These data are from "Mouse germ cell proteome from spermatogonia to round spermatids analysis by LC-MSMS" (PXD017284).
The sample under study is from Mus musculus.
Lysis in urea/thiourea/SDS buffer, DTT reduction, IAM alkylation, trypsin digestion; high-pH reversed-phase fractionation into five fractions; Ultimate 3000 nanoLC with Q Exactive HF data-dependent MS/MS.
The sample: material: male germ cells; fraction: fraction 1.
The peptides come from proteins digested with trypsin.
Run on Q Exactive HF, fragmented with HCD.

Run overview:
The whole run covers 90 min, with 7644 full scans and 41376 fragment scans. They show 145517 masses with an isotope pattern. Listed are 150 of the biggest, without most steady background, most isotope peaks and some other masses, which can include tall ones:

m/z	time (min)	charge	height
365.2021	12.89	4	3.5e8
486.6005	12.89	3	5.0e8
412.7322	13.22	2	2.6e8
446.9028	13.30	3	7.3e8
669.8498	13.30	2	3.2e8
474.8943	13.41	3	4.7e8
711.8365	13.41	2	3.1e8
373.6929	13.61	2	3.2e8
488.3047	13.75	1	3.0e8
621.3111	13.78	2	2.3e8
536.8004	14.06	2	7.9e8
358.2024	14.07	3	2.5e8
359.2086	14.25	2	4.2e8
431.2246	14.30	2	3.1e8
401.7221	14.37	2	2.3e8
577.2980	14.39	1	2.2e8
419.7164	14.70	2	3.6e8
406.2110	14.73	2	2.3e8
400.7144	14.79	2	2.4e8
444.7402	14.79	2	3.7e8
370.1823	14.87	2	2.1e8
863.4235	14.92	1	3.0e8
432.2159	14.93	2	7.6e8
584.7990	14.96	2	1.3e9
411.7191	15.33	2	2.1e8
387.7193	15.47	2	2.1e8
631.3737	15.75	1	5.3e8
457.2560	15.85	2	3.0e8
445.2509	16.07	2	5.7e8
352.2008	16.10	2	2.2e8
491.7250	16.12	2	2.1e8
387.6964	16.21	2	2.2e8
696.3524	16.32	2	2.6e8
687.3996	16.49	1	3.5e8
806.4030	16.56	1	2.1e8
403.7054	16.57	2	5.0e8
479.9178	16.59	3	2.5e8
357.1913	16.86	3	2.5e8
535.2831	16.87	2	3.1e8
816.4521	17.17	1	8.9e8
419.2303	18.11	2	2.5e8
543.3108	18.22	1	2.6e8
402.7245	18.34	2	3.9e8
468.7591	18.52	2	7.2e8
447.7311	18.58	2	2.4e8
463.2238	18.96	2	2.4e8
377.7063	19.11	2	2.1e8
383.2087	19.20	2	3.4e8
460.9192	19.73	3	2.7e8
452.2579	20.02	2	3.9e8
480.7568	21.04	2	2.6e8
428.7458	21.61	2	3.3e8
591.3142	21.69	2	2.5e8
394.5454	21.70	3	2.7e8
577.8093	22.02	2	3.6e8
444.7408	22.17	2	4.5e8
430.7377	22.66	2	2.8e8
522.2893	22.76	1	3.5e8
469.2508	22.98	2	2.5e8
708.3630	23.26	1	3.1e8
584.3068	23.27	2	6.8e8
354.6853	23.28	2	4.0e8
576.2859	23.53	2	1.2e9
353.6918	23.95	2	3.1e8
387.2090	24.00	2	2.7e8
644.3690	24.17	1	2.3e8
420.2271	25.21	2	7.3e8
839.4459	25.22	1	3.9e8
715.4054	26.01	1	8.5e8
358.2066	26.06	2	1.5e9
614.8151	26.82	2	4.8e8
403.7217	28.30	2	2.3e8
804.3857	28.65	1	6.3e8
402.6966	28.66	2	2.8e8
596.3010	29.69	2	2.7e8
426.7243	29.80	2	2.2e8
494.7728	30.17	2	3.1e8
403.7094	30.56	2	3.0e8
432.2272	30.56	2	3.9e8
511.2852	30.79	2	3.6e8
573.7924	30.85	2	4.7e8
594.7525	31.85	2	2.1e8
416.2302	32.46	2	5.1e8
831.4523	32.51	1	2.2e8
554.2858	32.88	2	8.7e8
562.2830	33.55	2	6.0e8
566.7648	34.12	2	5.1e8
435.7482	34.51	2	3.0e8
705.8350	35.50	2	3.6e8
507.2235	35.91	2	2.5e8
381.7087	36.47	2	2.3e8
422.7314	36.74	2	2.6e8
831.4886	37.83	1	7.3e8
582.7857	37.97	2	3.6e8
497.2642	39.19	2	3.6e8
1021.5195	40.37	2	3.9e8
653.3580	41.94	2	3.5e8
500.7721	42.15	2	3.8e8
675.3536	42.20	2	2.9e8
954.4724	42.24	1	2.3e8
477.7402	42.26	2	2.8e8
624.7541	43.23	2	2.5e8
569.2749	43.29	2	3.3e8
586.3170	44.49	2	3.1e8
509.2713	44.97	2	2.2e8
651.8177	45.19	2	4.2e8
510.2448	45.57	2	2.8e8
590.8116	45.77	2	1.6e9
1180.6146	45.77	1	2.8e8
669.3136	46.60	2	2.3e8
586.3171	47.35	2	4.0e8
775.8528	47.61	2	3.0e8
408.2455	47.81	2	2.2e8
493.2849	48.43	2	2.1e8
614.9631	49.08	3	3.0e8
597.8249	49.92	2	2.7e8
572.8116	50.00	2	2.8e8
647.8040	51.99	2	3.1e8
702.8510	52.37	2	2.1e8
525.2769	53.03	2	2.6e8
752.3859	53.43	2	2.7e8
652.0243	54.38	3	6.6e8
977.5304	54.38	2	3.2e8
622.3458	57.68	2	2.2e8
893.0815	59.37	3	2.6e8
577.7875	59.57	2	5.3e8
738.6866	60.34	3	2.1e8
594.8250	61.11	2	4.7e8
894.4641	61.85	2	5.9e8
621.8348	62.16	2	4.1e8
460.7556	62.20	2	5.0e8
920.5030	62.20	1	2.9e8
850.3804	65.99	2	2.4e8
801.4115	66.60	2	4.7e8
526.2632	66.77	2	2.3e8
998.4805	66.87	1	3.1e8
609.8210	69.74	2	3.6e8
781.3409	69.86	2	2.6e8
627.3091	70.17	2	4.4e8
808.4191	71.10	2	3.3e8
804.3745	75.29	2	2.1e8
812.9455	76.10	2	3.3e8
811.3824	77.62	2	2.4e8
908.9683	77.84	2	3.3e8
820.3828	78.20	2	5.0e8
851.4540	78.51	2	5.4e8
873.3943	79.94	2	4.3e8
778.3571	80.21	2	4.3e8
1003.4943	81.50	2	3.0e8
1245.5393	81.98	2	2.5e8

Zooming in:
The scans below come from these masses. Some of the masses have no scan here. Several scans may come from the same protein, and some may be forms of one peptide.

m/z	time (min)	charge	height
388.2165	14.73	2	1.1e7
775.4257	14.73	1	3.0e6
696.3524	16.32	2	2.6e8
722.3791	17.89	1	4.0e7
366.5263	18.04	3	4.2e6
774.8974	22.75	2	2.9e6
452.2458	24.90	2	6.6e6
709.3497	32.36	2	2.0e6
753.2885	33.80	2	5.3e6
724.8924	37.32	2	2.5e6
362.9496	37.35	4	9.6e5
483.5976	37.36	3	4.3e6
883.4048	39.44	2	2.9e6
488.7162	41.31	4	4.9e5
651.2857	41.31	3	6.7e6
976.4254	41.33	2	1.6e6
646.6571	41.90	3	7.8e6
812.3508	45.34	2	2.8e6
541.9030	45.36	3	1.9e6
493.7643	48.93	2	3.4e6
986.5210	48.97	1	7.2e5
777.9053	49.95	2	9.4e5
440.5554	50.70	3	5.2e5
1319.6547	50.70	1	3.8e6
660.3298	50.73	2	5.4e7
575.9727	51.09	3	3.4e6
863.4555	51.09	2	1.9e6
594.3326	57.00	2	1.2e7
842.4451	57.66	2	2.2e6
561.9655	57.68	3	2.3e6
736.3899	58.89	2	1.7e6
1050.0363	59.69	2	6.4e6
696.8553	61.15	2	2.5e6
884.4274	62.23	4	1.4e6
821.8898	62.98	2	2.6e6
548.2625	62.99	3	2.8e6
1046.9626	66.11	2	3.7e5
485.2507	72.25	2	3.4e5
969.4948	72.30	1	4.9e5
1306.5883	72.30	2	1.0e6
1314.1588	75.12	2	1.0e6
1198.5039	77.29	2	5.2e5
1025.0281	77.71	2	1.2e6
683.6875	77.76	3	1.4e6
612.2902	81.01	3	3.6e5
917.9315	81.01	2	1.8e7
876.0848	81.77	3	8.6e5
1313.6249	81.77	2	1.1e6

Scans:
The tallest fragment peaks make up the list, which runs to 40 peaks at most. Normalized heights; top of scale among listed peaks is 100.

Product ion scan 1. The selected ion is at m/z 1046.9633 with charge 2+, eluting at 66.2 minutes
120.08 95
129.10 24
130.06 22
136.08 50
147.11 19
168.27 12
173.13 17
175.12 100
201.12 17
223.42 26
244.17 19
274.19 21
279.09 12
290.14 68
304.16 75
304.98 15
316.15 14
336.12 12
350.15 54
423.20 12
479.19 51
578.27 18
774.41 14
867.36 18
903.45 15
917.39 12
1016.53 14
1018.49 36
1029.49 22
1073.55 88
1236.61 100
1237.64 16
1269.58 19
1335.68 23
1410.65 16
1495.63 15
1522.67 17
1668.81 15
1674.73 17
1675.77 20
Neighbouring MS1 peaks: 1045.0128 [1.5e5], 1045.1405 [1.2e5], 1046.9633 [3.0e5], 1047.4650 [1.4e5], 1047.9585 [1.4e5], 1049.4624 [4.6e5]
Shortlist:
#1 YDGFDC[Carbamidomethyl]VYGLELNKDER	0.99
Protein: Spindlin-1 (Spin1, Q61142)
Ion assignments: 120.08 [Imm-F], 136.08 [Imm-Y], 175.12 [y1], 279.09 [b2], 304.16 [y2], 336.12 [b3], 774.41 [y6], 903.45 [y7], 1016.53 [y8], 1073.55 [y9], 1236.61 [y10], 1335.68 [y11], 1674.73 [b14]

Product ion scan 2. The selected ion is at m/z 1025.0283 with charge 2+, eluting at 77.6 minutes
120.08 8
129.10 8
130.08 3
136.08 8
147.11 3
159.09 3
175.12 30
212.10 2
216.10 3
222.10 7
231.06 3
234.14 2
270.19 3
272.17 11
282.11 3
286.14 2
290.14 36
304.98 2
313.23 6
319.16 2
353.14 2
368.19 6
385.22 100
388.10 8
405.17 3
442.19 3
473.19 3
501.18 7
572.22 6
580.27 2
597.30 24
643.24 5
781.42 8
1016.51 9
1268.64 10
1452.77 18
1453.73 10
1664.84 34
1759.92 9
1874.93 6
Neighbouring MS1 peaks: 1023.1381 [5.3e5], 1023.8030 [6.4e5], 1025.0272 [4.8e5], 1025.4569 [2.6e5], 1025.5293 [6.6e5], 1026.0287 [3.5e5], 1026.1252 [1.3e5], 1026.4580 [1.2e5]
Shortlist:
#1 RLDPDAIPSPIQVIEDDR	0.45
#2 RIDPDAIPSPIQVIEDDR	0.45
Protein: SEC24 homolog C, COPII coat complex component (Sec24c, G3X972)
Ion assignments, taking the likeliest candidate: 175.12 [y1], 231.06 [int. DD], 270.19 [b2], 290.14 [y2], 368.19 [b3-NH3], 385.22 [b3], 405.17 [y3], 473.19 [int. IEDD], 580.27 [b5-NH3], 597.30 [b5], 781.42 [b7], 1016.51 [precursor-NH3++], 1268.64 [y11], 1452.77 [y13], 1664.84 [y15], 1759.92 [b16], 1874.93 [b17]

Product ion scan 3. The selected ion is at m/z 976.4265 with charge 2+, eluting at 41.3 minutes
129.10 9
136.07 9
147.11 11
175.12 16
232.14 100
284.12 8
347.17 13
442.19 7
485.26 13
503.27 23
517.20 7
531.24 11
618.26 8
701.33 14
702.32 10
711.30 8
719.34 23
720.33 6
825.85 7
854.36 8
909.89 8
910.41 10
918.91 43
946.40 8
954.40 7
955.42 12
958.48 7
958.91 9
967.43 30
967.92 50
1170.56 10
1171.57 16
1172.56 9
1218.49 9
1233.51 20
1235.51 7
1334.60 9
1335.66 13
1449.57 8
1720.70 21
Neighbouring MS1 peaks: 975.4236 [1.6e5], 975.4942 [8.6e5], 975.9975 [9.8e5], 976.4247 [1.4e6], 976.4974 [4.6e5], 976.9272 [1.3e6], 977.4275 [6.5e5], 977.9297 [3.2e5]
Shortlist:
#1 DSVSAAWHTYDTDRDGR	0.99
Protein: Reticulocalbin-3 (Rcn3, Q8BH97)
Ion assignments: 136.07 [Imm-Y], 175.12 [y1], 232.14 [y2], 284.12 [b3-H2O], 347.17 [y3], 442.19 [b5-H2O], 485.26 [y4-H2O], 503.27 [y4], 517.20 [int. HTYD], 531.24 [b6], 618.26 [y10++], 701.33 [y6-H2O], 702.32 [y6-NH3], 711.30 [y11++], 719.34 [y6], 825.85 [y14++], 854.36 [b8], 909.89 [y16-H2O++], 910.41 [y16-NH3++], 918.91 [y16++], 955.42 [b9], 967.43 [precursor-H2O++], 967.92 [precursor-NH3++], 1218.49 [y10-NH3], 1233.51 [b11], 1235.51 [y10], 1449.57 [b13], 1720.70 [b15]

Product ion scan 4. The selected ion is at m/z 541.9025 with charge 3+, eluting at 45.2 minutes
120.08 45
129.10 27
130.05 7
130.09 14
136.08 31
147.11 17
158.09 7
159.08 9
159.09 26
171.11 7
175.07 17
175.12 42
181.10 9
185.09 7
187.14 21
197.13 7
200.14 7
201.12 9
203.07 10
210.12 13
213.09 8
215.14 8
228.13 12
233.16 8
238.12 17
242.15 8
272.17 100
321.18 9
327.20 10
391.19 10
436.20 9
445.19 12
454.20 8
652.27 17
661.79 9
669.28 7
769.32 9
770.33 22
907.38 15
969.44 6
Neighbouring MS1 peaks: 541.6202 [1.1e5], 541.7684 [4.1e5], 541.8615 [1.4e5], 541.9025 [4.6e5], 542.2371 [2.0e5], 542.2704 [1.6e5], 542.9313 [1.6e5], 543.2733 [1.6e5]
Against scan 3, the neutral mass is about 328.15 Da lighter. Shared peaks include that scan's y1. Shifted by that mass, divided by the ion's charge: scan 3's y6 to 391.19 (y3 here), y10++ to 454.20 (y7++ here), y14++ to 661.79 (y11++ here).
Shortlist:
#1 DSVSAAWHTYDTDR	0.99
Protein: Reticulocalbin-3 (Rcn3, Q8BH97)
Ion assignments: 136.08 [Imm-Y], 158.09 [y1-NH3], 159.09 [Imm-W], 175.07 [a2], 175.12 [y1], 203.07 [b2], 391.19 [y3], 445.19 [y7-H2O++], 454.20 [y7++], 661.79 [y11++], 669.28 [y5], 770.33 [y6], 907.38 [y7]

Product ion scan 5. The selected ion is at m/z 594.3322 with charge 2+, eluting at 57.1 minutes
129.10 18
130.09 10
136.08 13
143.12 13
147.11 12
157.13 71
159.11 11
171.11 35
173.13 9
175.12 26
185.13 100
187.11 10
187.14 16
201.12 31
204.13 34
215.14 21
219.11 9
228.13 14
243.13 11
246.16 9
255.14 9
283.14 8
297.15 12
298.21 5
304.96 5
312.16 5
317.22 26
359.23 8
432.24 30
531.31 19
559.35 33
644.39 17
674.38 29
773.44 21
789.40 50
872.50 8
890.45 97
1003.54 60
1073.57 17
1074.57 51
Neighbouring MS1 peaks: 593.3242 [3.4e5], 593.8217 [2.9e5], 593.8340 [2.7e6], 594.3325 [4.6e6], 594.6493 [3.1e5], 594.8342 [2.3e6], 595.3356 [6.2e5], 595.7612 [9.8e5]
Shortlist:
#1 IALTDN[Deamidated]SLIAR	0.99
Protein: Large ribosomal subunit protein uL30 (Rpl7, P14148)
Ion assignments: 157.13 [a2], 173.13 [int. SL-CO], 175.12 [y1], 185.13 [b2], 187.14 [int. LT-CO], 201.12 [int. SL], 215.14 [int. LT], 246.16 [y2], 298.21 [b3], 359.23 [y3], 559.35 [y5], 674.38 [y6], 789.40 [y7], 890.45 [y8], 1003.54 [y9], 1074.57 [y10]

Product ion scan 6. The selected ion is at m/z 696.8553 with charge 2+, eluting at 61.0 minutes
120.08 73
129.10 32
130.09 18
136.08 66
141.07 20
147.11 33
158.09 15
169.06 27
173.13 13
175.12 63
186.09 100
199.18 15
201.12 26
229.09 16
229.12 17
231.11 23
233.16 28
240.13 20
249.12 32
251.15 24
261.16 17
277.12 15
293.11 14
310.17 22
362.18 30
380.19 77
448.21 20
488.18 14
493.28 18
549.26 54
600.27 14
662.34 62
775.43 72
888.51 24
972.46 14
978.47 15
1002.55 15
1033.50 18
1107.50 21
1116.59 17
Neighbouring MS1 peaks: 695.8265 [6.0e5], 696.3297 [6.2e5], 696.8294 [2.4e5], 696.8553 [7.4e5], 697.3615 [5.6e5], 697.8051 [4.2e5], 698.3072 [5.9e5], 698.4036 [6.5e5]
Shortlist:
#1 EFNNLLITGTDR	0.99
Protein: Liprin-alpha 1 (Ppfia1, B8QI33)
Ion assignments: 120.08 [Imm-F], 158.09 [y1-NH3], 175.12 [y1], 229.09 [int. NN], 249.12 [a2], 277.12 [b2], 448.21 [y4], 488.18 [b4-NH3], 549.26 [y5], 600.27 [b5-H2O], 662.34 [y6], 775.43 [y7], 888.51 [y8], 1002.55 [y9], 1116.59 [y10]

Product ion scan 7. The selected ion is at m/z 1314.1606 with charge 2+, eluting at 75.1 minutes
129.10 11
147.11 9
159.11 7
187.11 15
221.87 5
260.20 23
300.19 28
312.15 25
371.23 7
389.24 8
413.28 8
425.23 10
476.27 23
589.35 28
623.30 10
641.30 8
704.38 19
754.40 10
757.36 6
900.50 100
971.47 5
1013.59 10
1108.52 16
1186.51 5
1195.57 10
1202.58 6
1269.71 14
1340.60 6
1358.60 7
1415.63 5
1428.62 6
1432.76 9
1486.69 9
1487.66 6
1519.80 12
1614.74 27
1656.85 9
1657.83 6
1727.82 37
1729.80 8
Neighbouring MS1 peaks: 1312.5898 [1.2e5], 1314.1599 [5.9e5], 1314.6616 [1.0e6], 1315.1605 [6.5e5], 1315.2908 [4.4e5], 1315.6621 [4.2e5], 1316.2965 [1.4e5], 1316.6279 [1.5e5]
Shortlist:
#1 SVILEGDQEHSYGAQIPVDLSELK	0.99
Protein: DNA polymerase alpha subunit B (Pola2, P33611)
Ion assignments: 129.10 [y1-H2O], 147.11 [y1], 159.11 [a2], 187.11 [b2], 260.20 [y2], 300.19 [b3], 312.15 [int. PVD], 371.23 [y3-H2O], 389.24 [y3], 413.28 [b4], 425.23 [int. IPVD], 476.27 [y4], 589.35 [y5], 704.38 [y6], 900.50 [y8], 971.47 [b9], 1013.59 [y9], 1108.52 [b10], 1195.57 [b11], 1269.71 [y12], 1340.60 [b12-H2O], 1358.60 [b12], 1415.63 [b13], 1432.76 [y13], 1486.69 [b14], 1519.80 [y14], 1614.74 [b15], 1656.85 [y15], 1727.82 [b16]

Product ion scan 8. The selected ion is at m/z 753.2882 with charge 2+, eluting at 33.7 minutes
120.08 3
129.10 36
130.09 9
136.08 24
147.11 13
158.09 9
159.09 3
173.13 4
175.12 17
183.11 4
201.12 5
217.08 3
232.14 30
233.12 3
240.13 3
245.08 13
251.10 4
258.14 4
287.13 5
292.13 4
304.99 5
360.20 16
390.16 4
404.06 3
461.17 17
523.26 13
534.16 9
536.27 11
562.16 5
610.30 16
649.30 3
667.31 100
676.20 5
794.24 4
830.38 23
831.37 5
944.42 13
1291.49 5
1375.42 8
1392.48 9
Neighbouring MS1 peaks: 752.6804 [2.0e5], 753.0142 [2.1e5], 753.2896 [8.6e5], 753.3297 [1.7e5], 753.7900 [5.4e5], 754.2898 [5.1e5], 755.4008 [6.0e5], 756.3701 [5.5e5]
Shortlist: not identified

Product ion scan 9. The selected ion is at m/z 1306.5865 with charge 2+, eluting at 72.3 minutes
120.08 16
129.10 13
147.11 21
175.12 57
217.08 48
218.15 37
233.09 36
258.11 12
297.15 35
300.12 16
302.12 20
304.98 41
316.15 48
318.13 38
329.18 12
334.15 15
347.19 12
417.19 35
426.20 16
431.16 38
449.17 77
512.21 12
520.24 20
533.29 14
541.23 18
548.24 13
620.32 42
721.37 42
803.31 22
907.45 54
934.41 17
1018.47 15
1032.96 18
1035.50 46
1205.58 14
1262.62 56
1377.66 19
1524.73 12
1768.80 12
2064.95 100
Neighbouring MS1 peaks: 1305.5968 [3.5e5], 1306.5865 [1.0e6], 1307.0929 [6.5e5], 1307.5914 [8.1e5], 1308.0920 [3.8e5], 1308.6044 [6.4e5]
Shortlist:
#1 MTSEVPAQEDFDGGIQWTSSVEAK	0.99
Protein: Probable ATP-dependent RNA helicase DDX52 (Ddx52, Q8K301)
Ion assignments: 120.08 [Imm-F], 129.10 [y1-H2O], 147.11 [y1], 217.08 [int. SE], 218.15 [y2], 233.09 [b2], 258.11 [int. QE], 297.15 [int. PAQ], 300.12 [int. TSE-H2O], 302.12 [b3-H2O], 316.15 [int. SEV], 318.13 [int. TSE], 329.18 [y3-H2O], 347.19 [y3], 426.20 [int. PAQE], 431.16 [b4-H2O], 449.17 [b4], 520.24 [a5], 533.29 [y5], 541.23 [int. PAQED], 548.24 [b5], 620.32 [y6], 721.37 [y7], 907.45 [y8], 1018.47 [y9-NH3], 1032.96 [y19++], 1035.50 [y9], 1262.62 [y12], 1377.66 [y13], 1524.73 [y14], 1768.80 [y16], 2064.95 [y19]

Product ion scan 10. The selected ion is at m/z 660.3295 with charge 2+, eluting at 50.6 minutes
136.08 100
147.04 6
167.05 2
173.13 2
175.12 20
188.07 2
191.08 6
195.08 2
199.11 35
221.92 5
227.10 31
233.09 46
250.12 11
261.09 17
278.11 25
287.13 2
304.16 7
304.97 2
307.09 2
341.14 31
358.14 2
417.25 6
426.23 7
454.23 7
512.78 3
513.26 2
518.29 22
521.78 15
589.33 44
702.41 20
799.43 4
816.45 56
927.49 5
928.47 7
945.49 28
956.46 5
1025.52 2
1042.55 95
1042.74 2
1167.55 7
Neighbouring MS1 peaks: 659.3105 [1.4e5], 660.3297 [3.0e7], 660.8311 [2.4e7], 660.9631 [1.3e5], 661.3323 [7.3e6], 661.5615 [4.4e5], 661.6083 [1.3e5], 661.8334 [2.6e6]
Shortlist:
#1 YNPENLATLER	0.99
Protein: Eukaryotic translation initiation factor 3 subunit K (Eif3k, Q9DBZ5)
Ion assignments: 136.08 [Imm-Y], 175.12 [y1], 199.11 [int. PE-CO], 227.10 [int. PE], 250.12 [a2], 261.09 [b2-NH3], 278.11 [b2], 287.13 [y2-NH3], 304.16 [y2], 341.14 [int. NPE], 358.14 [b3-NH3], 417.25 [y3], 454.23 [int. PENL], 512.78 [y9-H2O++], 513.26 [y9-NH3++], 518.29 [y4], 521.78 [y9++], 589.33 [y5], 702.41 [y6], 799.43 [y7-NH3], 816.45 [y7], 927.49 [y8-H2O], 928.47 [y8-NH3], 945.49 [y8], 1025.52 [y9-NH3], 1042.55 [y9]

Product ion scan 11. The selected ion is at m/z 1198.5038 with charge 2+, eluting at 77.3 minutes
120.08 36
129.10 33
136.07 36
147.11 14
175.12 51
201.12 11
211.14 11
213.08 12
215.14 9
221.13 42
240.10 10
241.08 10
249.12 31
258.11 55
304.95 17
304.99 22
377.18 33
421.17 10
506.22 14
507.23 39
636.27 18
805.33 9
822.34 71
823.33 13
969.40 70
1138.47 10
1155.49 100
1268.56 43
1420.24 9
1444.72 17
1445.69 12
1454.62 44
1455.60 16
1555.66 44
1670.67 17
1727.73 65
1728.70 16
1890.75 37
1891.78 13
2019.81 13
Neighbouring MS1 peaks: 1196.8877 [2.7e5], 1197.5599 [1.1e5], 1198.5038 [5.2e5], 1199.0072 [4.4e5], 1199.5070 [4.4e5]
Shortlist:
#1 TFQEYGDTGEIWFGEESMNR	0.99
Protein: EEF1A lysine methyltransferase 2 (Eef1akmt2, Q9D853)
Ion assignments: 120.08 [Imm-F], 136.07 [Imm-Y], 175.12 [y1], 221.13 [a2], 240.10 [int. QE-H2O], 249.12 [b2], 258.11 [int. QE], 377.18 [b3], 421.17 [int. QEY], 506.22 [b4], 507.23 [y4], 636.27 [y5], 822.34 [y7], 823.33 [b7-H2O], 969.40 [y8], 1138.47 [y9-NH3], 1155.49 [y9], 1268.56 [y10], 1454.62 [y12], 1555.66 [y13], 1670.67 [y14], 1727.73 [y15], 1890.75 [y16], 2019.81 [y17]

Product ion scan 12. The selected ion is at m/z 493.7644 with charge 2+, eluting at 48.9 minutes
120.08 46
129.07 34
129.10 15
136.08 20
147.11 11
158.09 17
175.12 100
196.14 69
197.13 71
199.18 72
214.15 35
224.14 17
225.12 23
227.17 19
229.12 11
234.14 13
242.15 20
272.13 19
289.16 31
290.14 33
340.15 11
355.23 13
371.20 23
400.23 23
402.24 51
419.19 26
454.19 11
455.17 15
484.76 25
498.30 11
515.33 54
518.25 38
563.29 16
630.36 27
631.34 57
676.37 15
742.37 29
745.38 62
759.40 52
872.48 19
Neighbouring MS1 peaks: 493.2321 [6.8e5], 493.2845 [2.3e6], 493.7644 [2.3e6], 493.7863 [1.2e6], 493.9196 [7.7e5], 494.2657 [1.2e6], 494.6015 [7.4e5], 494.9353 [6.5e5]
Shortlist:
#1 QLDDLLNR	0.99
Protein: Valine--tRNA ligase, mitochondrial (Vars2, Q3U2A8)
Ion assignments: 158.09 [y1-NH3], 175.12 [y1], 214.15 [a2], 224.14 [b2-H2O], 225.12 [b2-NH3], 229.12 [int. LD], 242.15 [b2], 272.13 [y2-NH3], 289.16 [y2], 340.15 [b3-NH3], 402.24 [y3], 454.19 [b4-H2O], 455.17 [b4-NH3], 484.76 [precursor-H2O++], 498.30 [y4-NH3], 515.33 [y4], 630.36 [y5], 745.38 [y6]
Further peaks fit a co-eluting peptide: LLQLVEDR/2 at m/z 493.28, with 227.17 [b2], 290.14 [y2], 355.23 [b3], 419.19 [y3], 518.25 [y4], 631.34 [y5], 759.40 [y6], 872.48 [y7]

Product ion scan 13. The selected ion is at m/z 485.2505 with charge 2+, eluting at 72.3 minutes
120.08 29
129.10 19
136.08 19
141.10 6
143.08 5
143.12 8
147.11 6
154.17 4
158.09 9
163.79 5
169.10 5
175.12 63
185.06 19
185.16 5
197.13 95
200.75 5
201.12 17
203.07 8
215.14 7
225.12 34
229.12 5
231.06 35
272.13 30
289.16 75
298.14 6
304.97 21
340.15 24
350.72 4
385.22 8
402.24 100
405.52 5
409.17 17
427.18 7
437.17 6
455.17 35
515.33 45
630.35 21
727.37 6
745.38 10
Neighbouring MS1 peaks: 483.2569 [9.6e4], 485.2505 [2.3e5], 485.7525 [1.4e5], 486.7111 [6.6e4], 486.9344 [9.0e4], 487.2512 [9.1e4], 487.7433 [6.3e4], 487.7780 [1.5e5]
Relative to scan 12, the neutral mass is about 17.03 Da lighter. The peaks in common include that scan's y1, y2, y3, y4, y5 and y6. Moved by the same mass: that scan's b2 to 225.12.
Shortlist:
#1 [Gln->pyro-Glu]-QLDDLLNR	0.99
Protein: Valine--tRNA ligase, mitochondrial (Vars2, Q3U2A8)
Ion assignments: 158.09 [y1-NH3], 175.12 [y1], 197.13 [a2], 201.12 [int. LD-CO], 203.07 [int. DD-CO], 225.12 [b2], 229.12 [int. LD], 231.06 [int. DD], 272.13 [y2-NH3], 289.16 [y2], 340.15 [b3], 385.22 [y3-NH3], 402.24 [y3], 427.18 [a4], 437.17 [b4-H2O], 455.17 [b4], 515.33 [y4], 630.35 [y5], 727.37 [y6-H2O], 745.38 [y6]

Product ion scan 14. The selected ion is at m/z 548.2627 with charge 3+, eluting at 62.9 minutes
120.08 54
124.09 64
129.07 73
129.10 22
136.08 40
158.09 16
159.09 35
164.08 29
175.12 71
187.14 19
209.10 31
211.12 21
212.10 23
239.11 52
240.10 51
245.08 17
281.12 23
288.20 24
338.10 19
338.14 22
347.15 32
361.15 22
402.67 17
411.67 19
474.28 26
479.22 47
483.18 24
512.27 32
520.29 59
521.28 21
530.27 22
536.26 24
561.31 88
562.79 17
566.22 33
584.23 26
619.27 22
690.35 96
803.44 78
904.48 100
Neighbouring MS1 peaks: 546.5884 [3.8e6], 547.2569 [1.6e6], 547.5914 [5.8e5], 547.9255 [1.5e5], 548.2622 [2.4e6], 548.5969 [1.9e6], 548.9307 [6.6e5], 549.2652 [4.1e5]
Shortlist:
#1 QQDETHTLESWLR	0.99
Protein: Testis-expressed protein 10 (Tex10, Q3URQ0)
Ion assignments: 158.09 [y1-NH3], 159.09 [Imm-W], 175.12 [y1], 239.11 [b2-H2O], 240.10 [b2-NH3], 245.08 [int. DE], 288.20 [y2], 361.15 [b6-H2O++], 411.67 [b7-H2O++], 474.28 [y3], 483.18 [b4-H2O], 512.27 [y8-H2O++], 521.28 [y8++], 561.31 [y4], 562.79 [y9-H2O++], 584.23 [b5-H2O], 690.35 [y5], 803.44 [y6], 904.48 [y7]

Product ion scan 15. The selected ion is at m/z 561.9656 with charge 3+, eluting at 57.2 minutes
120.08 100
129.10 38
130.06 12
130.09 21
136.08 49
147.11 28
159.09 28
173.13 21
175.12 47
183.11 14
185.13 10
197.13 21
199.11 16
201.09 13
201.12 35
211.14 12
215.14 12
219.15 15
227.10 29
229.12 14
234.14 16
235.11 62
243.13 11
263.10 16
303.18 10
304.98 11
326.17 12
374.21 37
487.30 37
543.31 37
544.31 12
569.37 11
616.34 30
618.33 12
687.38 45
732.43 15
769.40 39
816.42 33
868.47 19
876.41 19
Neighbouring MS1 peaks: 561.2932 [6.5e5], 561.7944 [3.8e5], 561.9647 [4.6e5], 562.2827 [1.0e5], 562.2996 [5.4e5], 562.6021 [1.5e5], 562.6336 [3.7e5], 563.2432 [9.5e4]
Shortlist:
#1 KAETLPEVEAELAQR	0.99
Protein: Liprin-alpha 1 (Ppfia1, B8QI33)
Ion assignments: 175.12 [y1], 183.11 [b2-NH3], 303.18 [y2], 326.17 [int. PEV], 374.21 [y3], 487.30 [y4], 543.31 [b5], 616.34 [y5], 687.38 [y6], 769.40 [b7], 816.42 [y7], 868.47 [b8]

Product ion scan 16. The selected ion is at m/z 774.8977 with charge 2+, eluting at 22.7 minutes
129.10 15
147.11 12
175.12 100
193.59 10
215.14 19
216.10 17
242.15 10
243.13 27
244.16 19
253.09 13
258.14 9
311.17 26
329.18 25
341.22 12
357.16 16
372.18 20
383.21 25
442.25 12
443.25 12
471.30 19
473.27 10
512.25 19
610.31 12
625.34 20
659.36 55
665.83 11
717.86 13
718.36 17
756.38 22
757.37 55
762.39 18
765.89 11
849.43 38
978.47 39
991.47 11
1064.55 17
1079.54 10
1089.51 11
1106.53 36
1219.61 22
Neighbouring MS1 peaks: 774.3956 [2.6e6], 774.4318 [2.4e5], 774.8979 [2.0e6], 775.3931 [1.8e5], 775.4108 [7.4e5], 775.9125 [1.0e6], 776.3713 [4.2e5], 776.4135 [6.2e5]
Shortlist:
#1 LSQLQESHLEAHR picked at isotope +1	0.90
Ion assignments: 175.12 [y1], 215.14 [int. LE-CO], 216.10 [int. SQ], 242.15 [int. QL], 243.13 [int. LE], 311.17 [b3-H2O], 329.18 [b3], 383.21 [y3], 512.25 [y4], 610.31 [y10++], 625.34 [y5], 665.83 [y11-NH3++], 717.86 [y12++], 718.36 [y12++ isotope], 762.39 [y6], 765.89 [precursor-NH3++], 849.43 [y7], 978.47 [y8], 1089.51 [y9-NH3], 1106.53 [y9], 1219.61 [y10]

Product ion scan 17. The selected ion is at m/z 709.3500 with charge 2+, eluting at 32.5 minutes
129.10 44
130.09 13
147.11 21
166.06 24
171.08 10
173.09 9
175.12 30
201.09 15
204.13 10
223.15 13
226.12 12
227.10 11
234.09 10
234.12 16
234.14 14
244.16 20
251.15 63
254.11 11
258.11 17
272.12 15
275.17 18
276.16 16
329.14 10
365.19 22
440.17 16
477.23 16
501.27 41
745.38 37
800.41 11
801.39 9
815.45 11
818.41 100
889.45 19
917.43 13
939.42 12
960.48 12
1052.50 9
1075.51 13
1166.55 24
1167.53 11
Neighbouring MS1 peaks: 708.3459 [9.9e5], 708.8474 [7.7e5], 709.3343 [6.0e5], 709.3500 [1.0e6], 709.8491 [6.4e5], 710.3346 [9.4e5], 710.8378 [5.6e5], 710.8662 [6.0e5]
Shortlist:
#1 KDMGSVALDPEAGK	0.90
Protein: GPN-loop GTPase 1 (Gpn1, Q8VCE2)
Ion assignments: 129.10 [y1-H2O], 130.09 [y1-NH3], 147.11 [y1], 204.13 [y2], 226.12 [b2-H2O], 227.10 [b2-NH3], 258.11 [int. EAG], 275.17 [y3], 365.19 [y7++], 501.27 [y5], 800.41 [y8], 917.43 [b9]
Further peaks fit a co-eluting peptide: EAAADAAPGPSASFR/2 at m/z 709.34, with 175.12 [y1], 201.09 [b2], 272.12 [b3], 818.41 [y8], 889.45 [y9], 1075.51 [y11]

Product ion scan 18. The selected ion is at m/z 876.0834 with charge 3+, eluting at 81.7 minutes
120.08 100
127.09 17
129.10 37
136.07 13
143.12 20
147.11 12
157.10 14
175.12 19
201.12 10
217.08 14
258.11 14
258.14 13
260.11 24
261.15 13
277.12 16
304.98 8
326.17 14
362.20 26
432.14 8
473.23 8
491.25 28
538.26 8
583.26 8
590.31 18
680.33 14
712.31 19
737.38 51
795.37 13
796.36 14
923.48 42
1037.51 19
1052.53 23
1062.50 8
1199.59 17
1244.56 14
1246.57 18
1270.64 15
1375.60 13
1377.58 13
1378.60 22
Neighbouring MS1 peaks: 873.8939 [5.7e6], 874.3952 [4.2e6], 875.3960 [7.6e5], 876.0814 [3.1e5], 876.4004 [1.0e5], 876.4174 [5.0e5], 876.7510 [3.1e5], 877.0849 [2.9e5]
Shortlist:
#1 GVTTTNPLDEQEAAFESVFVETNK	0.99
Protein: Peroxisomal membrane protein PEX13 (Pex13, Q9D0K1)
Ion assignments: 120.08 [Imm-F], 129.10 [a2], 147.11 [y1], 157.10 [b2], 201.12 [int. VT], 217.08 [int. ES], 258.11 [int. EQ], 258.14 [b3], 261.15 [y2], 277.12 [int. FE], 326.17 [int. PLD], 362.20 [y3], 473.23 [y4-H2O], 491.25 [y4], 590.31 [y5], 712.31 [int. PLDEQE], 737.38 [y6], 923.48 [y8], 1052.53 [y9], 1199.59 [y10], 1270.64 [y11]

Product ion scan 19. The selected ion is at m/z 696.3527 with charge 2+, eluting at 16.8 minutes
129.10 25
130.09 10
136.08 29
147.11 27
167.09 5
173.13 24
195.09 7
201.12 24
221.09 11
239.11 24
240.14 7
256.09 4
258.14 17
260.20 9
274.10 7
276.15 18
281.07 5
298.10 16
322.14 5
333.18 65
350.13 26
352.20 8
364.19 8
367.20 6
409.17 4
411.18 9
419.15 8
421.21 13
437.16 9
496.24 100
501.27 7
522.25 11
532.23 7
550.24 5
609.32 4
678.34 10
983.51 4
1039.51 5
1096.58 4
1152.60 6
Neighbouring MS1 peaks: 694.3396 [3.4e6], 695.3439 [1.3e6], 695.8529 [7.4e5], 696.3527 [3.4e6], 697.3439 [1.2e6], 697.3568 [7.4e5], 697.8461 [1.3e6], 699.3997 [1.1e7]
Shortlist: unassigned

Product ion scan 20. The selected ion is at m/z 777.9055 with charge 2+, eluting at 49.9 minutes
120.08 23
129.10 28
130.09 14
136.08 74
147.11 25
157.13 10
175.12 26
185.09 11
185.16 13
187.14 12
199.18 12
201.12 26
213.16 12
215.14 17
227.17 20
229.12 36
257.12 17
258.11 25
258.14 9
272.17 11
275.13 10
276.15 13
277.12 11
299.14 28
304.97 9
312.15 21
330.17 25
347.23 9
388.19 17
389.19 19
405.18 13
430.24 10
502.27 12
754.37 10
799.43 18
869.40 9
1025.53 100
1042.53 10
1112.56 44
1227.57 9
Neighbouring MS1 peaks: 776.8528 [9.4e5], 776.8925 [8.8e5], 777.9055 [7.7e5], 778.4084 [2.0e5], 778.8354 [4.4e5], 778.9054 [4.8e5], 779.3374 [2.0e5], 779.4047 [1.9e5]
Shortlist:
#1 VETLSPEGALQASPR	0.99
Protein: Forkhead box protein C2 (Foxc2, Q61850)
Ion assignments: 175.12 [y1], 201.12 [a2], 229.12 [b2], 258.11 [int. EGA], 272.17 [y2], 312.15 [b3-H2O], 330.17 [b3], 430.24 [y4], 799.43 [y8], 1025.53 [y10], 1112.56 [y11]

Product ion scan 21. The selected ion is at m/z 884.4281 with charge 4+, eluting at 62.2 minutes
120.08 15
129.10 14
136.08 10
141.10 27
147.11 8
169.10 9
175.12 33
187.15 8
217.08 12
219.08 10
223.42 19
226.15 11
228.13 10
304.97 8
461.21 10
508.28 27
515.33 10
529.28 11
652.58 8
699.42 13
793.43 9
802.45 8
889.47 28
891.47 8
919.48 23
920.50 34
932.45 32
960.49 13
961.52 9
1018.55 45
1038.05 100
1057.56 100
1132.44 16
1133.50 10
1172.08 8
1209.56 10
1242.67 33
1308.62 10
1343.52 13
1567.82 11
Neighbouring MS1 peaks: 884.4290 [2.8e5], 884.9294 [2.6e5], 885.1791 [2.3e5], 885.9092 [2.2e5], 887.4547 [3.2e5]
Shortlist:
#1 SEGEGEAATADGGAASVPGAGPKPWQVPASASEVQIR	0.90
Protein: BRISC and BRCA1-A complex member 1 (Babam1, Q3UI43)
Ion assignments: 141.10 [int. PA-CO], 169.10 [int. PA], 175.12 [y1], 217.08 [b2], 226.15 [int. PK], 228.13 [int. QV], 508.28 [int. PGAGPK], 515.33 [y4], 529.28 [y10++], 802.45 [y7], 889.47 [y8], 960.49 [y9], 1038.05 [y20++], 1057.56 [y10], 1132.44 [b13], 1343.52 [b16-H2O], 1567.82 [y14]

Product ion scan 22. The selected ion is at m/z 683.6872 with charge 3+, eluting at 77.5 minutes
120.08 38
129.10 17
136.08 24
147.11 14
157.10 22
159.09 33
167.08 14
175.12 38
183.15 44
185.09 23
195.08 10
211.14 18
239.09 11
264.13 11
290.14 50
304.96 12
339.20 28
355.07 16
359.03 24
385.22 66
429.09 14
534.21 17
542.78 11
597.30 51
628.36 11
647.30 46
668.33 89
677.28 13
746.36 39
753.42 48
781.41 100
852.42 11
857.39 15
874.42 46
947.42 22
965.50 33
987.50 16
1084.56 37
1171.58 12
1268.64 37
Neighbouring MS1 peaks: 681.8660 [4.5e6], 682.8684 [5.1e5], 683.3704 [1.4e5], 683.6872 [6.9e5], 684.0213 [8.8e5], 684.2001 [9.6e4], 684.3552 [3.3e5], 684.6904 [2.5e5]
Shortlist:
#1 RLDPDAIPSPIQVIEDDR	0.50
#2 RIDPDAIPSPIQVIEDDR	0.50
Protein: SEC24 homolog C, COPII coat complex component (Sec24c, G3X972)
Ion assignments, taking the likeliest candidate: 157.10 [int. PS-CO], 167.08 [int. PS-H2O], 175.12 [y1], 183.15 [int. IP-CO], 185.09 [int. PS], 211.14 [int. IP], 290.14 [y2], 339.20 [int. PIQ], 385.22 [b3], 534.21 [y4], 542.78 [y9++], 597.30 [b5], 647.30 [y5], 668.33 [b6], 746.36 [y6], 753.42 [a7], 781.41 [b7], 857.39 [y7-NH3], 874.42 [y7], 965.50 [b9], 987.50 [y8], 1084.56 [y9], 1171.58 [y10], 1268.64 [y11]

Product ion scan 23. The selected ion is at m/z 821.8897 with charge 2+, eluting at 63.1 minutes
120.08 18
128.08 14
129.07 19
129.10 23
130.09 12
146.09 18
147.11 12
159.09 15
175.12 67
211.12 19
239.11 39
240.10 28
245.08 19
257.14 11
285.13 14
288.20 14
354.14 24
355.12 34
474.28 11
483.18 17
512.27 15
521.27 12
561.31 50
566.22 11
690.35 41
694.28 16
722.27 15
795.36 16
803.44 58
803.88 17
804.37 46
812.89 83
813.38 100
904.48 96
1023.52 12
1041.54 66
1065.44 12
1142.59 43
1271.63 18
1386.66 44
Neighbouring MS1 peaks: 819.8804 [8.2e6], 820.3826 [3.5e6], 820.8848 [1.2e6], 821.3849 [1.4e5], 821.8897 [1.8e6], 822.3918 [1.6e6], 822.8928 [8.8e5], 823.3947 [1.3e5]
The same neutral mass as scan 14, at another charge and at about the same time. The peaks in common include that scan's y1, y2, y3, y4, y5, y6, y7 and y8++.
Shortlist:
#1 QQDETHTLESWLR	0.99
Protein: Testis-expressed protein 10 (Tex10, Q3URQ0)
Ion assignments: 159.09 [Imm-W], 175.12 [y1], 239.11 [b2-H2O], 240.10 [b2-NH3], 245.08 [int. DE], 288.20 [y2], 354.14 [b3-H2O], 355.12 [b3-NH3], 474.28 [y3], 483.18 [b4-H2O], 512.27 [y8-H2O++], 521.27 [y8++], 561.31 [y4], 690.35 [y5], 722.27 [b6-NH3], 803.44 [y6], 812.89 [precursor-H2O++], 813.38 [precursor-NH3++], 904.48 [y7], 1041.54 [y8], 1065.44 [b9-NH3], 1142.59 [y9], 1271.63 [y10], 1386.66 [y11]

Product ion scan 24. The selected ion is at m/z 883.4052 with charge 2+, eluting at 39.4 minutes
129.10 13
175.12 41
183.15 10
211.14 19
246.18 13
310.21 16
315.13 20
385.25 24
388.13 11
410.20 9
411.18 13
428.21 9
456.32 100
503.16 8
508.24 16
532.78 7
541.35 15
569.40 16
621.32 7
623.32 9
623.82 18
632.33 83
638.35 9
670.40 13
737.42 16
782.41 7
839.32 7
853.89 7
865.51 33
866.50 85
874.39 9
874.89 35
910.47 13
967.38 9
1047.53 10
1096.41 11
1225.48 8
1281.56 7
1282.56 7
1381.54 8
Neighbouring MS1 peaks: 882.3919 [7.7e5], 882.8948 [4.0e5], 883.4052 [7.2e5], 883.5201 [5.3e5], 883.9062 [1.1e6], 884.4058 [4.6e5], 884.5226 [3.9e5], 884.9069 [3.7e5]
Shortlist:
#1 C[Pyro-carbamidomethyl]MIDQAHQEERPIR	0.70
Protein: Eukaryotic translation initiation factor 3 subunit K (Eif3k, Q9DBZ5), if the peptide is right
Ion assignments: 175.12 [y1], 183.15 [int. PI-CO], 211.14 [int. PI], 315.13 [int. DQA], 385.25 [y3], 388.13 [b3], 428.21 [int. IDQA], 503.16 [b4], 532.78 [y8++], 541.35 [y4], 623.32 [y10-H2O++], 623.82 [y10-NH3++], 632.33 [y10++], 670.40 [y5], 782.41 [y6-NH3], 839.32 [b7], 874.39 [precursor-H2O++], 874.89 [precursor-NH3++], 910.47 [y7-NH3], 967.38 [b8], 1047.53 [y8-NH3], 1096.41 [b9], 1381.54 [b11]

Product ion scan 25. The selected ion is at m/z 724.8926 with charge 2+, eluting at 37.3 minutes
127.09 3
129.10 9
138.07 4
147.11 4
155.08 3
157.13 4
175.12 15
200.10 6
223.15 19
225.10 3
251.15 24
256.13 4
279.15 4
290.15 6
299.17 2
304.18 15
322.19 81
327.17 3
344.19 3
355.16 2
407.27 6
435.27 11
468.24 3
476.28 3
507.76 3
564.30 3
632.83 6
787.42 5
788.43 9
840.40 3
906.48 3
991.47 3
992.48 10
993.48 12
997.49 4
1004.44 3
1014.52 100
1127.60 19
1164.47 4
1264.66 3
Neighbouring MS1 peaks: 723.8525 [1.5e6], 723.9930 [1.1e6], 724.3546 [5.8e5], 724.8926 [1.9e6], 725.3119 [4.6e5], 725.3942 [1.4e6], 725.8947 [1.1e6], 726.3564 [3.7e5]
Shortlist:
#1 AIHLPEQLKEDR	0.99
Protein: Testis-expressed protein 10 (Tex10, Q3URQ0)
Ion assignments: 157.13 [a2], 175.12 [y1], 223.15 [int. IH-CO], 251.15 [int. IH], 290.15 [y2], 304.18 [b3-H2O], 322.19 [b3], 355.16 [int. PEQ], 407.27 [a4], 435.27 [b4], 468.24 [int. LPEQ], 507.76 [y8++], 564.30 [y9++], 632.83 [y10++], 788.43 [y6], 997.49 [y8-NH3], 1014.52 [y8], 1127.60 [y9], 1264.66 [y10]

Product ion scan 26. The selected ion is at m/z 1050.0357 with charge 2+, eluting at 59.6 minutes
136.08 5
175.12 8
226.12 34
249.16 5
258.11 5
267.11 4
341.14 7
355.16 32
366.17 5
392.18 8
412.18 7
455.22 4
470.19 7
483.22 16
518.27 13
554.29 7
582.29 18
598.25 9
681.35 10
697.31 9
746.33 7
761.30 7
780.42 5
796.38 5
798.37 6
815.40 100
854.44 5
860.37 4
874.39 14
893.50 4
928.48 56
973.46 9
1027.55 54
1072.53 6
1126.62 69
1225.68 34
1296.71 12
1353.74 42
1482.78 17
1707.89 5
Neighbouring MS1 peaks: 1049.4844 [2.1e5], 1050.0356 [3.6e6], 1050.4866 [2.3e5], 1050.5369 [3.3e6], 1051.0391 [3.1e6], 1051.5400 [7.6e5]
Shortlist:
#1 IYDPQEGAVVVLPAESQQR	0.99
Protein: Testis-expressed protein 10 (Tex10, Q3URQ0)
Ion assignments: 136.08 [Imm-Y], 175.12 [y1], 226.12 [int. PQ], 249.16 [a2], 258.11 [int. QE], 341.14 [int. DPQ], 355.16 [int. PQE], 392.18 [b3], 412.18 [int. PQEG], 470.19 [int. DPQE], 483.22 [int. PQEGA], 518.27 [y4], 582.29 [int. PQEGAV], 746.33 [b6], 798.37 [y7-NH3], 815.40 [y7], 854.44 [y16++], 874.39 [b8], 928.48 [y8], 973.46 [b9], 1027.55 [y9], 1072.53 [b10], 1126.62 [y10], 1225.68 [y11], 1296.71 [y12], 1353.74 [y13], 1482.78 [y14], 1707.89 [y16]

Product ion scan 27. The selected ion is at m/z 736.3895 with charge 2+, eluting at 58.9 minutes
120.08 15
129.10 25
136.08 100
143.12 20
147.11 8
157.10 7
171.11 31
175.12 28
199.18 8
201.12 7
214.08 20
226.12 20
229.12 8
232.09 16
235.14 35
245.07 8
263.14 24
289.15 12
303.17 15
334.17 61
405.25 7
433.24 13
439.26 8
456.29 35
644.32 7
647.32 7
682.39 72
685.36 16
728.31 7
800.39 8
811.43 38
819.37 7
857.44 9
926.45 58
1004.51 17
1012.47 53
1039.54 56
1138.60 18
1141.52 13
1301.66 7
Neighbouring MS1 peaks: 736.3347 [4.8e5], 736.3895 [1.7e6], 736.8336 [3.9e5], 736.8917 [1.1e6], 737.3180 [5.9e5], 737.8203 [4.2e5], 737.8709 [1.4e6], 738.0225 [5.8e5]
Shortlist:
#1 AVYVLDEPEPAIR	0.99
Protein: Bromo adjacent homology domain-containing 1 protein (Bahd1, Q497V6)
Ion assignments: 136.08 [Imm-Y], 143.12 [a2], 171.11 [b2], 175.12 [y1], 201.12 [int. LD-CO], 229.12 [int. LD], 235.14 [int. VY-CO], 245.07 [int. DE], 263.14 [int. VY], 334.17 [b3], 405.25 [a4], 433.24 [b4], 439.26 [y4-NH3], 456.29 [y4], 682.39 [y6], 811.43 [y7], 926.45 [y8], 1039.54 [y9], 1138.60 [y10], 1301.66 [y11]

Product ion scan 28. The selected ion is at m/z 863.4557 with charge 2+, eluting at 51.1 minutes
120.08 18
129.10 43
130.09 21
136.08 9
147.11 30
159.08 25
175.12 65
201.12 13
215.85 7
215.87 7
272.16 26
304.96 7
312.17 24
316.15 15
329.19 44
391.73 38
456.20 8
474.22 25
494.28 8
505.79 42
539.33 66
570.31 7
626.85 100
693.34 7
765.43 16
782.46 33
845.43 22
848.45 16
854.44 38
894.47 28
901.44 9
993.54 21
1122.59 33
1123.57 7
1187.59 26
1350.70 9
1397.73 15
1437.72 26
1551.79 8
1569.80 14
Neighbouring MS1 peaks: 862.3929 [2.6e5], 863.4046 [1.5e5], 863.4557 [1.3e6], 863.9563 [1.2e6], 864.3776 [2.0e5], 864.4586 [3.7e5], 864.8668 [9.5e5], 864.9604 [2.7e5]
Shortlist:
#1 SAISDIEVESRPLPGR	0.99
Protein: Valine--tRNA ligase, mitochondrial (Vars2, Q3U2A8)
Ion assignments: 159.08 [b2], 175.12 [y1], 201.12 [int. IS], 272.16 [b3], 312.17 [y3-NH3], 316.15 [int. ISD], 329.19 [y3], 456.20 [b5-H2O], 474.22 [b5], 505.79 [y9++], 539.33 [y5], 570.31 [y10++], 626.85 [y11++], 765.43 [y7-NH3], 782.46 [y7], 854.44 [precursor-H2O++], 894.47 [y8-NH3], 993.54 [y9-NH3], 1122.59 [y10-NH3], 1187.59 [b11], 1350.70 [y12-NH3], 1397.73 [b13], 1437.72 [y13-NH3], 1551.79 [b15]

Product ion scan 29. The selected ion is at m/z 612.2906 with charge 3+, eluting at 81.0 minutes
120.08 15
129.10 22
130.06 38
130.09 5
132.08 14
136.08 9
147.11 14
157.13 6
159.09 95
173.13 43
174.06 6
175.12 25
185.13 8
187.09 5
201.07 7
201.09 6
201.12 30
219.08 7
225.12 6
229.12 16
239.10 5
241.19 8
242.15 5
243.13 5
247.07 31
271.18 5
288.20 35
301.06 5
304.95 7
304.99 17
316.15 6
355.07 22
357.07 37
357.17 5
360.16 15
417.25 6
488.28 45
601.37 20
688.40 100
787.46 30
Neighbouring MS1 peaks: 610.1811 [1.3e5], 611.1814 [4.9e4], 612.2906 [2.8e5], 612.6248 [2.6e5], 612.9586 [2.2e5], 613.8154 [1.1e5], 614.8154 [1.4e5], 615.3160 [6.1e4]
Shortlist:
#1 MDLAGDSDGWVSLAELR	0.99
Protein: Reticulocalbin-3 (Rcn3, Q8BH97)
Ion assignments: 157.13 [int. LA-CO], 159.09 [Imm-W], 173.13 [int. SL-CO], 175.12 [y1], 185.13 [int. LA], 201.09 [int. AE], 201.12 [int. SL], 219.08 [a2], 225.12 [int. EL-H2O], 229.12 [int. DL], 242.15 [int. LAG], 243.13 [int. EL], 247.07 [b2], 271.18 [y2-NH3], 288.20 [y2], 360.16 [b3], 417.25 [y3], 488.28 [y4], 601.37 [y5], 688.40 [y6], 787.46 [y7]

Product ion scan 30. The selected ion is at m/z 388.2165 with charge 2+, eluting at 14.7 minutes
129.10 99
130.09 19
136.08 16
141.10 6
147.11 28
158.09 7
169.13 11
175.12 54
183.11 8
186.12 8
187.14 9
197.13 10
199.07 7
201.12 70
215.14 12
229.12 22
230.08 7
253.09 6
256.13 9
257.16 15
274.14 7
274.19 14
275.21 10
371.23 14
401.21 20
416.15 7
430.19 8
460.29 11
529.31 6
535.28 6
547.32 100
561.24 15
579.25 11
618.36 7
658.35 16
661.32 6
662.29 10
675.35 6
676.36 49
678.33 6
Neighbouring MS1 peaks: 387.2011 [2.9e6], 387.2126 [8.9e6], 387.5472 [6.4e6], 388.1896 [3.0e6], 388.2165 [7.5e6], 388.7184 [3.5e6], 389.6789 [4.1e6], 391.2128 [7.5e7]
Shortlist:
#1 VESSVVR	0.99
Protein: Dimethyladenosine transferase (Dimt1, Q9D0D4)
Ion assignments: 158.09 [y1-NH3], 175.12 [y1], 201.12 [a2], 229.12 [b2], 256.13 [int. SSV-H2O], 257.16 [y2-NH3], 274.14 [int. SSV], 274.19 [y2], 529.31 [y5-H2O], 547.32 [y5], 658.35 [y6-H2O], 676.36 [y6]

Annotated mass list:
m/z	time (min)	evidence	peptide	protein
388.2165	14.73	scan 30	VESSVVR	Dimt1
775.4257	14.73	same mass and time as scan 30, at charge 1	VESSVVR	Dimt1
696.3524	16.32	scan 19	unassigned	-
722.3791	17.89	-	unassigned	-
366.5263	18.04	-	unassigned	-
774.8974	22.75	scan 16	LSQLQESHLEAHR picked at isotope +1	-
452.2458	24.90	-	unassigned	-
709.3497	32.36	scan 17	KDMGSVALDPEAGK	Gpn1
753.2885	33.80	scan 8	unassigned	-
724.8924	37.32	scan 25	AIHLPEQLKEDR	Tex10
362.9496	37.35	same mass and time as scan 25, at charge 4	AIHLPEQLKEDR	Tex10
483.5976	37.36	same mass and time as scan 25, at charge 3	AIHLPEQLKEDR	Tex10
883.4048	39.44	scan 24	C[Pyro-carbamidomethyl]MIDQAHQEERPIR (uncertain)	Eif3k, if the peptide is right
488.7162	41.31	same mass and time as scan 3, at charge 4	DSVSAAWHTYDTDRDGR	Rcn3
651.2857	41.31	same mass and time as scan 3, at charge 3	DSVSAAWHTYDTDRDGR	Rcn3
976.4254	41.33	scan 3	DSVSAAWHTYDTDRDGR	Rcn3
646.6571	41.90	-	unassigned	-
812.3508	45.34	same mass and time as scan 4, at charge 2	DSVSAAWHTYDTDR	Rcn3
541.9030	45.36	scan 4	DSVSAAWHTYDTDR	Rcn3
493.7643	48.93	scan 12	QLDDLLNR	Vars2
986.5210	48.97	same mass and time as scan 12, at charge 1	QLDDLLNR	Vars2
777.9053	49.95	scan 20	VETLSPEGALQASPR	Foxc2
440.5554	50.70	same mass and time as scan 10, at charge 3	YNPENLATLER	Eif3k
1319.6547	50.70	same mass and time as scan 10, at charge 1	YNPENLATLER	Eif3k
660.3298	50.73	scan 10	YNPENLATLER	Eif3k
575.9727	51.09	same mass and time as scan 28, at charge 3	SAISDIEVESRPLPGR	Vars2
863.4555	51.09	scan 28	SAISDIEVESRPLPGR	Vars2
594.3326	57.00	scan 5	IALTDN[Deamidated]SLIAR	Rpl7
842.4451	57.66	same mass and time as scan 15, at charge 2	KAETLPEVEAELAQR	Ppfia1
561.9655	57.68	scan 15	KAETLPEVEAELAQR	Ppfia1
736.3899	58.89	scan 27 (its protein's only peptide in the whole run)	AVYVLDEPEPAIR	Bahd1 (rests on one peptide)
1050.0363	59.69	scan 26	IYDPQEGAVVVLPAESQQR	Tex10
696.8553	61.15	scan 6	EFNNLLITGTDR	Ppfia1
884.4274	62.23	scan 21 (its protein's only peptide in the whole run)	SEGEGEAATADGGAASVPGAGPKPWQVPASASEVQIR	Babam1 (rests on one peptide)
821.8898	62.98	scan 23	QQDETHTLESWLR	Tex10
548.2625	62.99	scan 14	QQDETHTLESWLR	Tex10
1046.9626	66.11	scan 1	YDGFDC[Carbamidomethyl]VYGLELNKDER	Spin1
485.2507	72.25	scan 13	[Gln->pyro-Glu]-QLDDLLNR	Vars2
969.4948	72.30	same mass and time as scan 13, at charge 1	[Gln->pyro-Glu]-QLDDLLNR	Vars2
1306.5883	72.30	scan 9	MTSEVPAQEDFDGGIQWTSSVEAK	Ddx52
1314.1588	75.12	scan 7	SVILEGDQEHSYGAQIPVDLSELK	Pola2
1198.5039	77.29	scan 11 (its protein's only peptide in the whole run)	TFQEYGDTGEIWFGEESMNR	Eef1akmt2 (rests on one peptide)
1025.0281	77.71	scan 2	RLDPDAIPSPIQVIEDDR (I or L uncertain)	Sec24c
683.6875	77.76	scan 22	RLDPDAIPSPIQVIEDDR (I or L uncertain)	Sec24c
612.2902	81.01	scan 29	MDLAGDSDGWVSLAELR	Rcn3
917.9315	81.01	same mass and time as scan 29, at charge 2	MDLAGDSDGWVSLAELR	Rcn3
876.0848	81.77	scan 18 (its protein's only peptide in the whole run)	GVTTTNPLDEQEAAFESVFVETNK	Pex13 (rests on one peptide)
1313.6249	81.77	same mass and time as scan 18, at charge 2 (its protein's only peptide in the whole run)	GVTTTNPLDEQEAAFESVFVETNK	Pex13 (rests on one peptide)

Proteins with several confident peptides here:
- Scans 3, 4 and 29: 3 peptides of Reticulocalbin-3 (Rcn3, Q8BH97). These scans cover residues 87-103 and 116-132 of its 328 residues.
- Scans 6 and 15: 2 peptides of Liprin-alpha 1 (Ppfia1, B8QI33). These scans cover residues 383-397 and 1178-1189 of its 1267 residues.
- Scans 12, 13 and 28: 2 peptides of Valine--tRNA ligase, mitochondrial (Vars2, Q3U2A8). These scans cover residues 285-300 and 1010-1017 of its 1060 residues.
- Scans 14, 23, 25 and 26: 3 peptides of Testis-expressed protein 10 (Tex10, Q3URQ0). These scans cover residues 37-48, 371-383 and 598-616 of its 928 residues.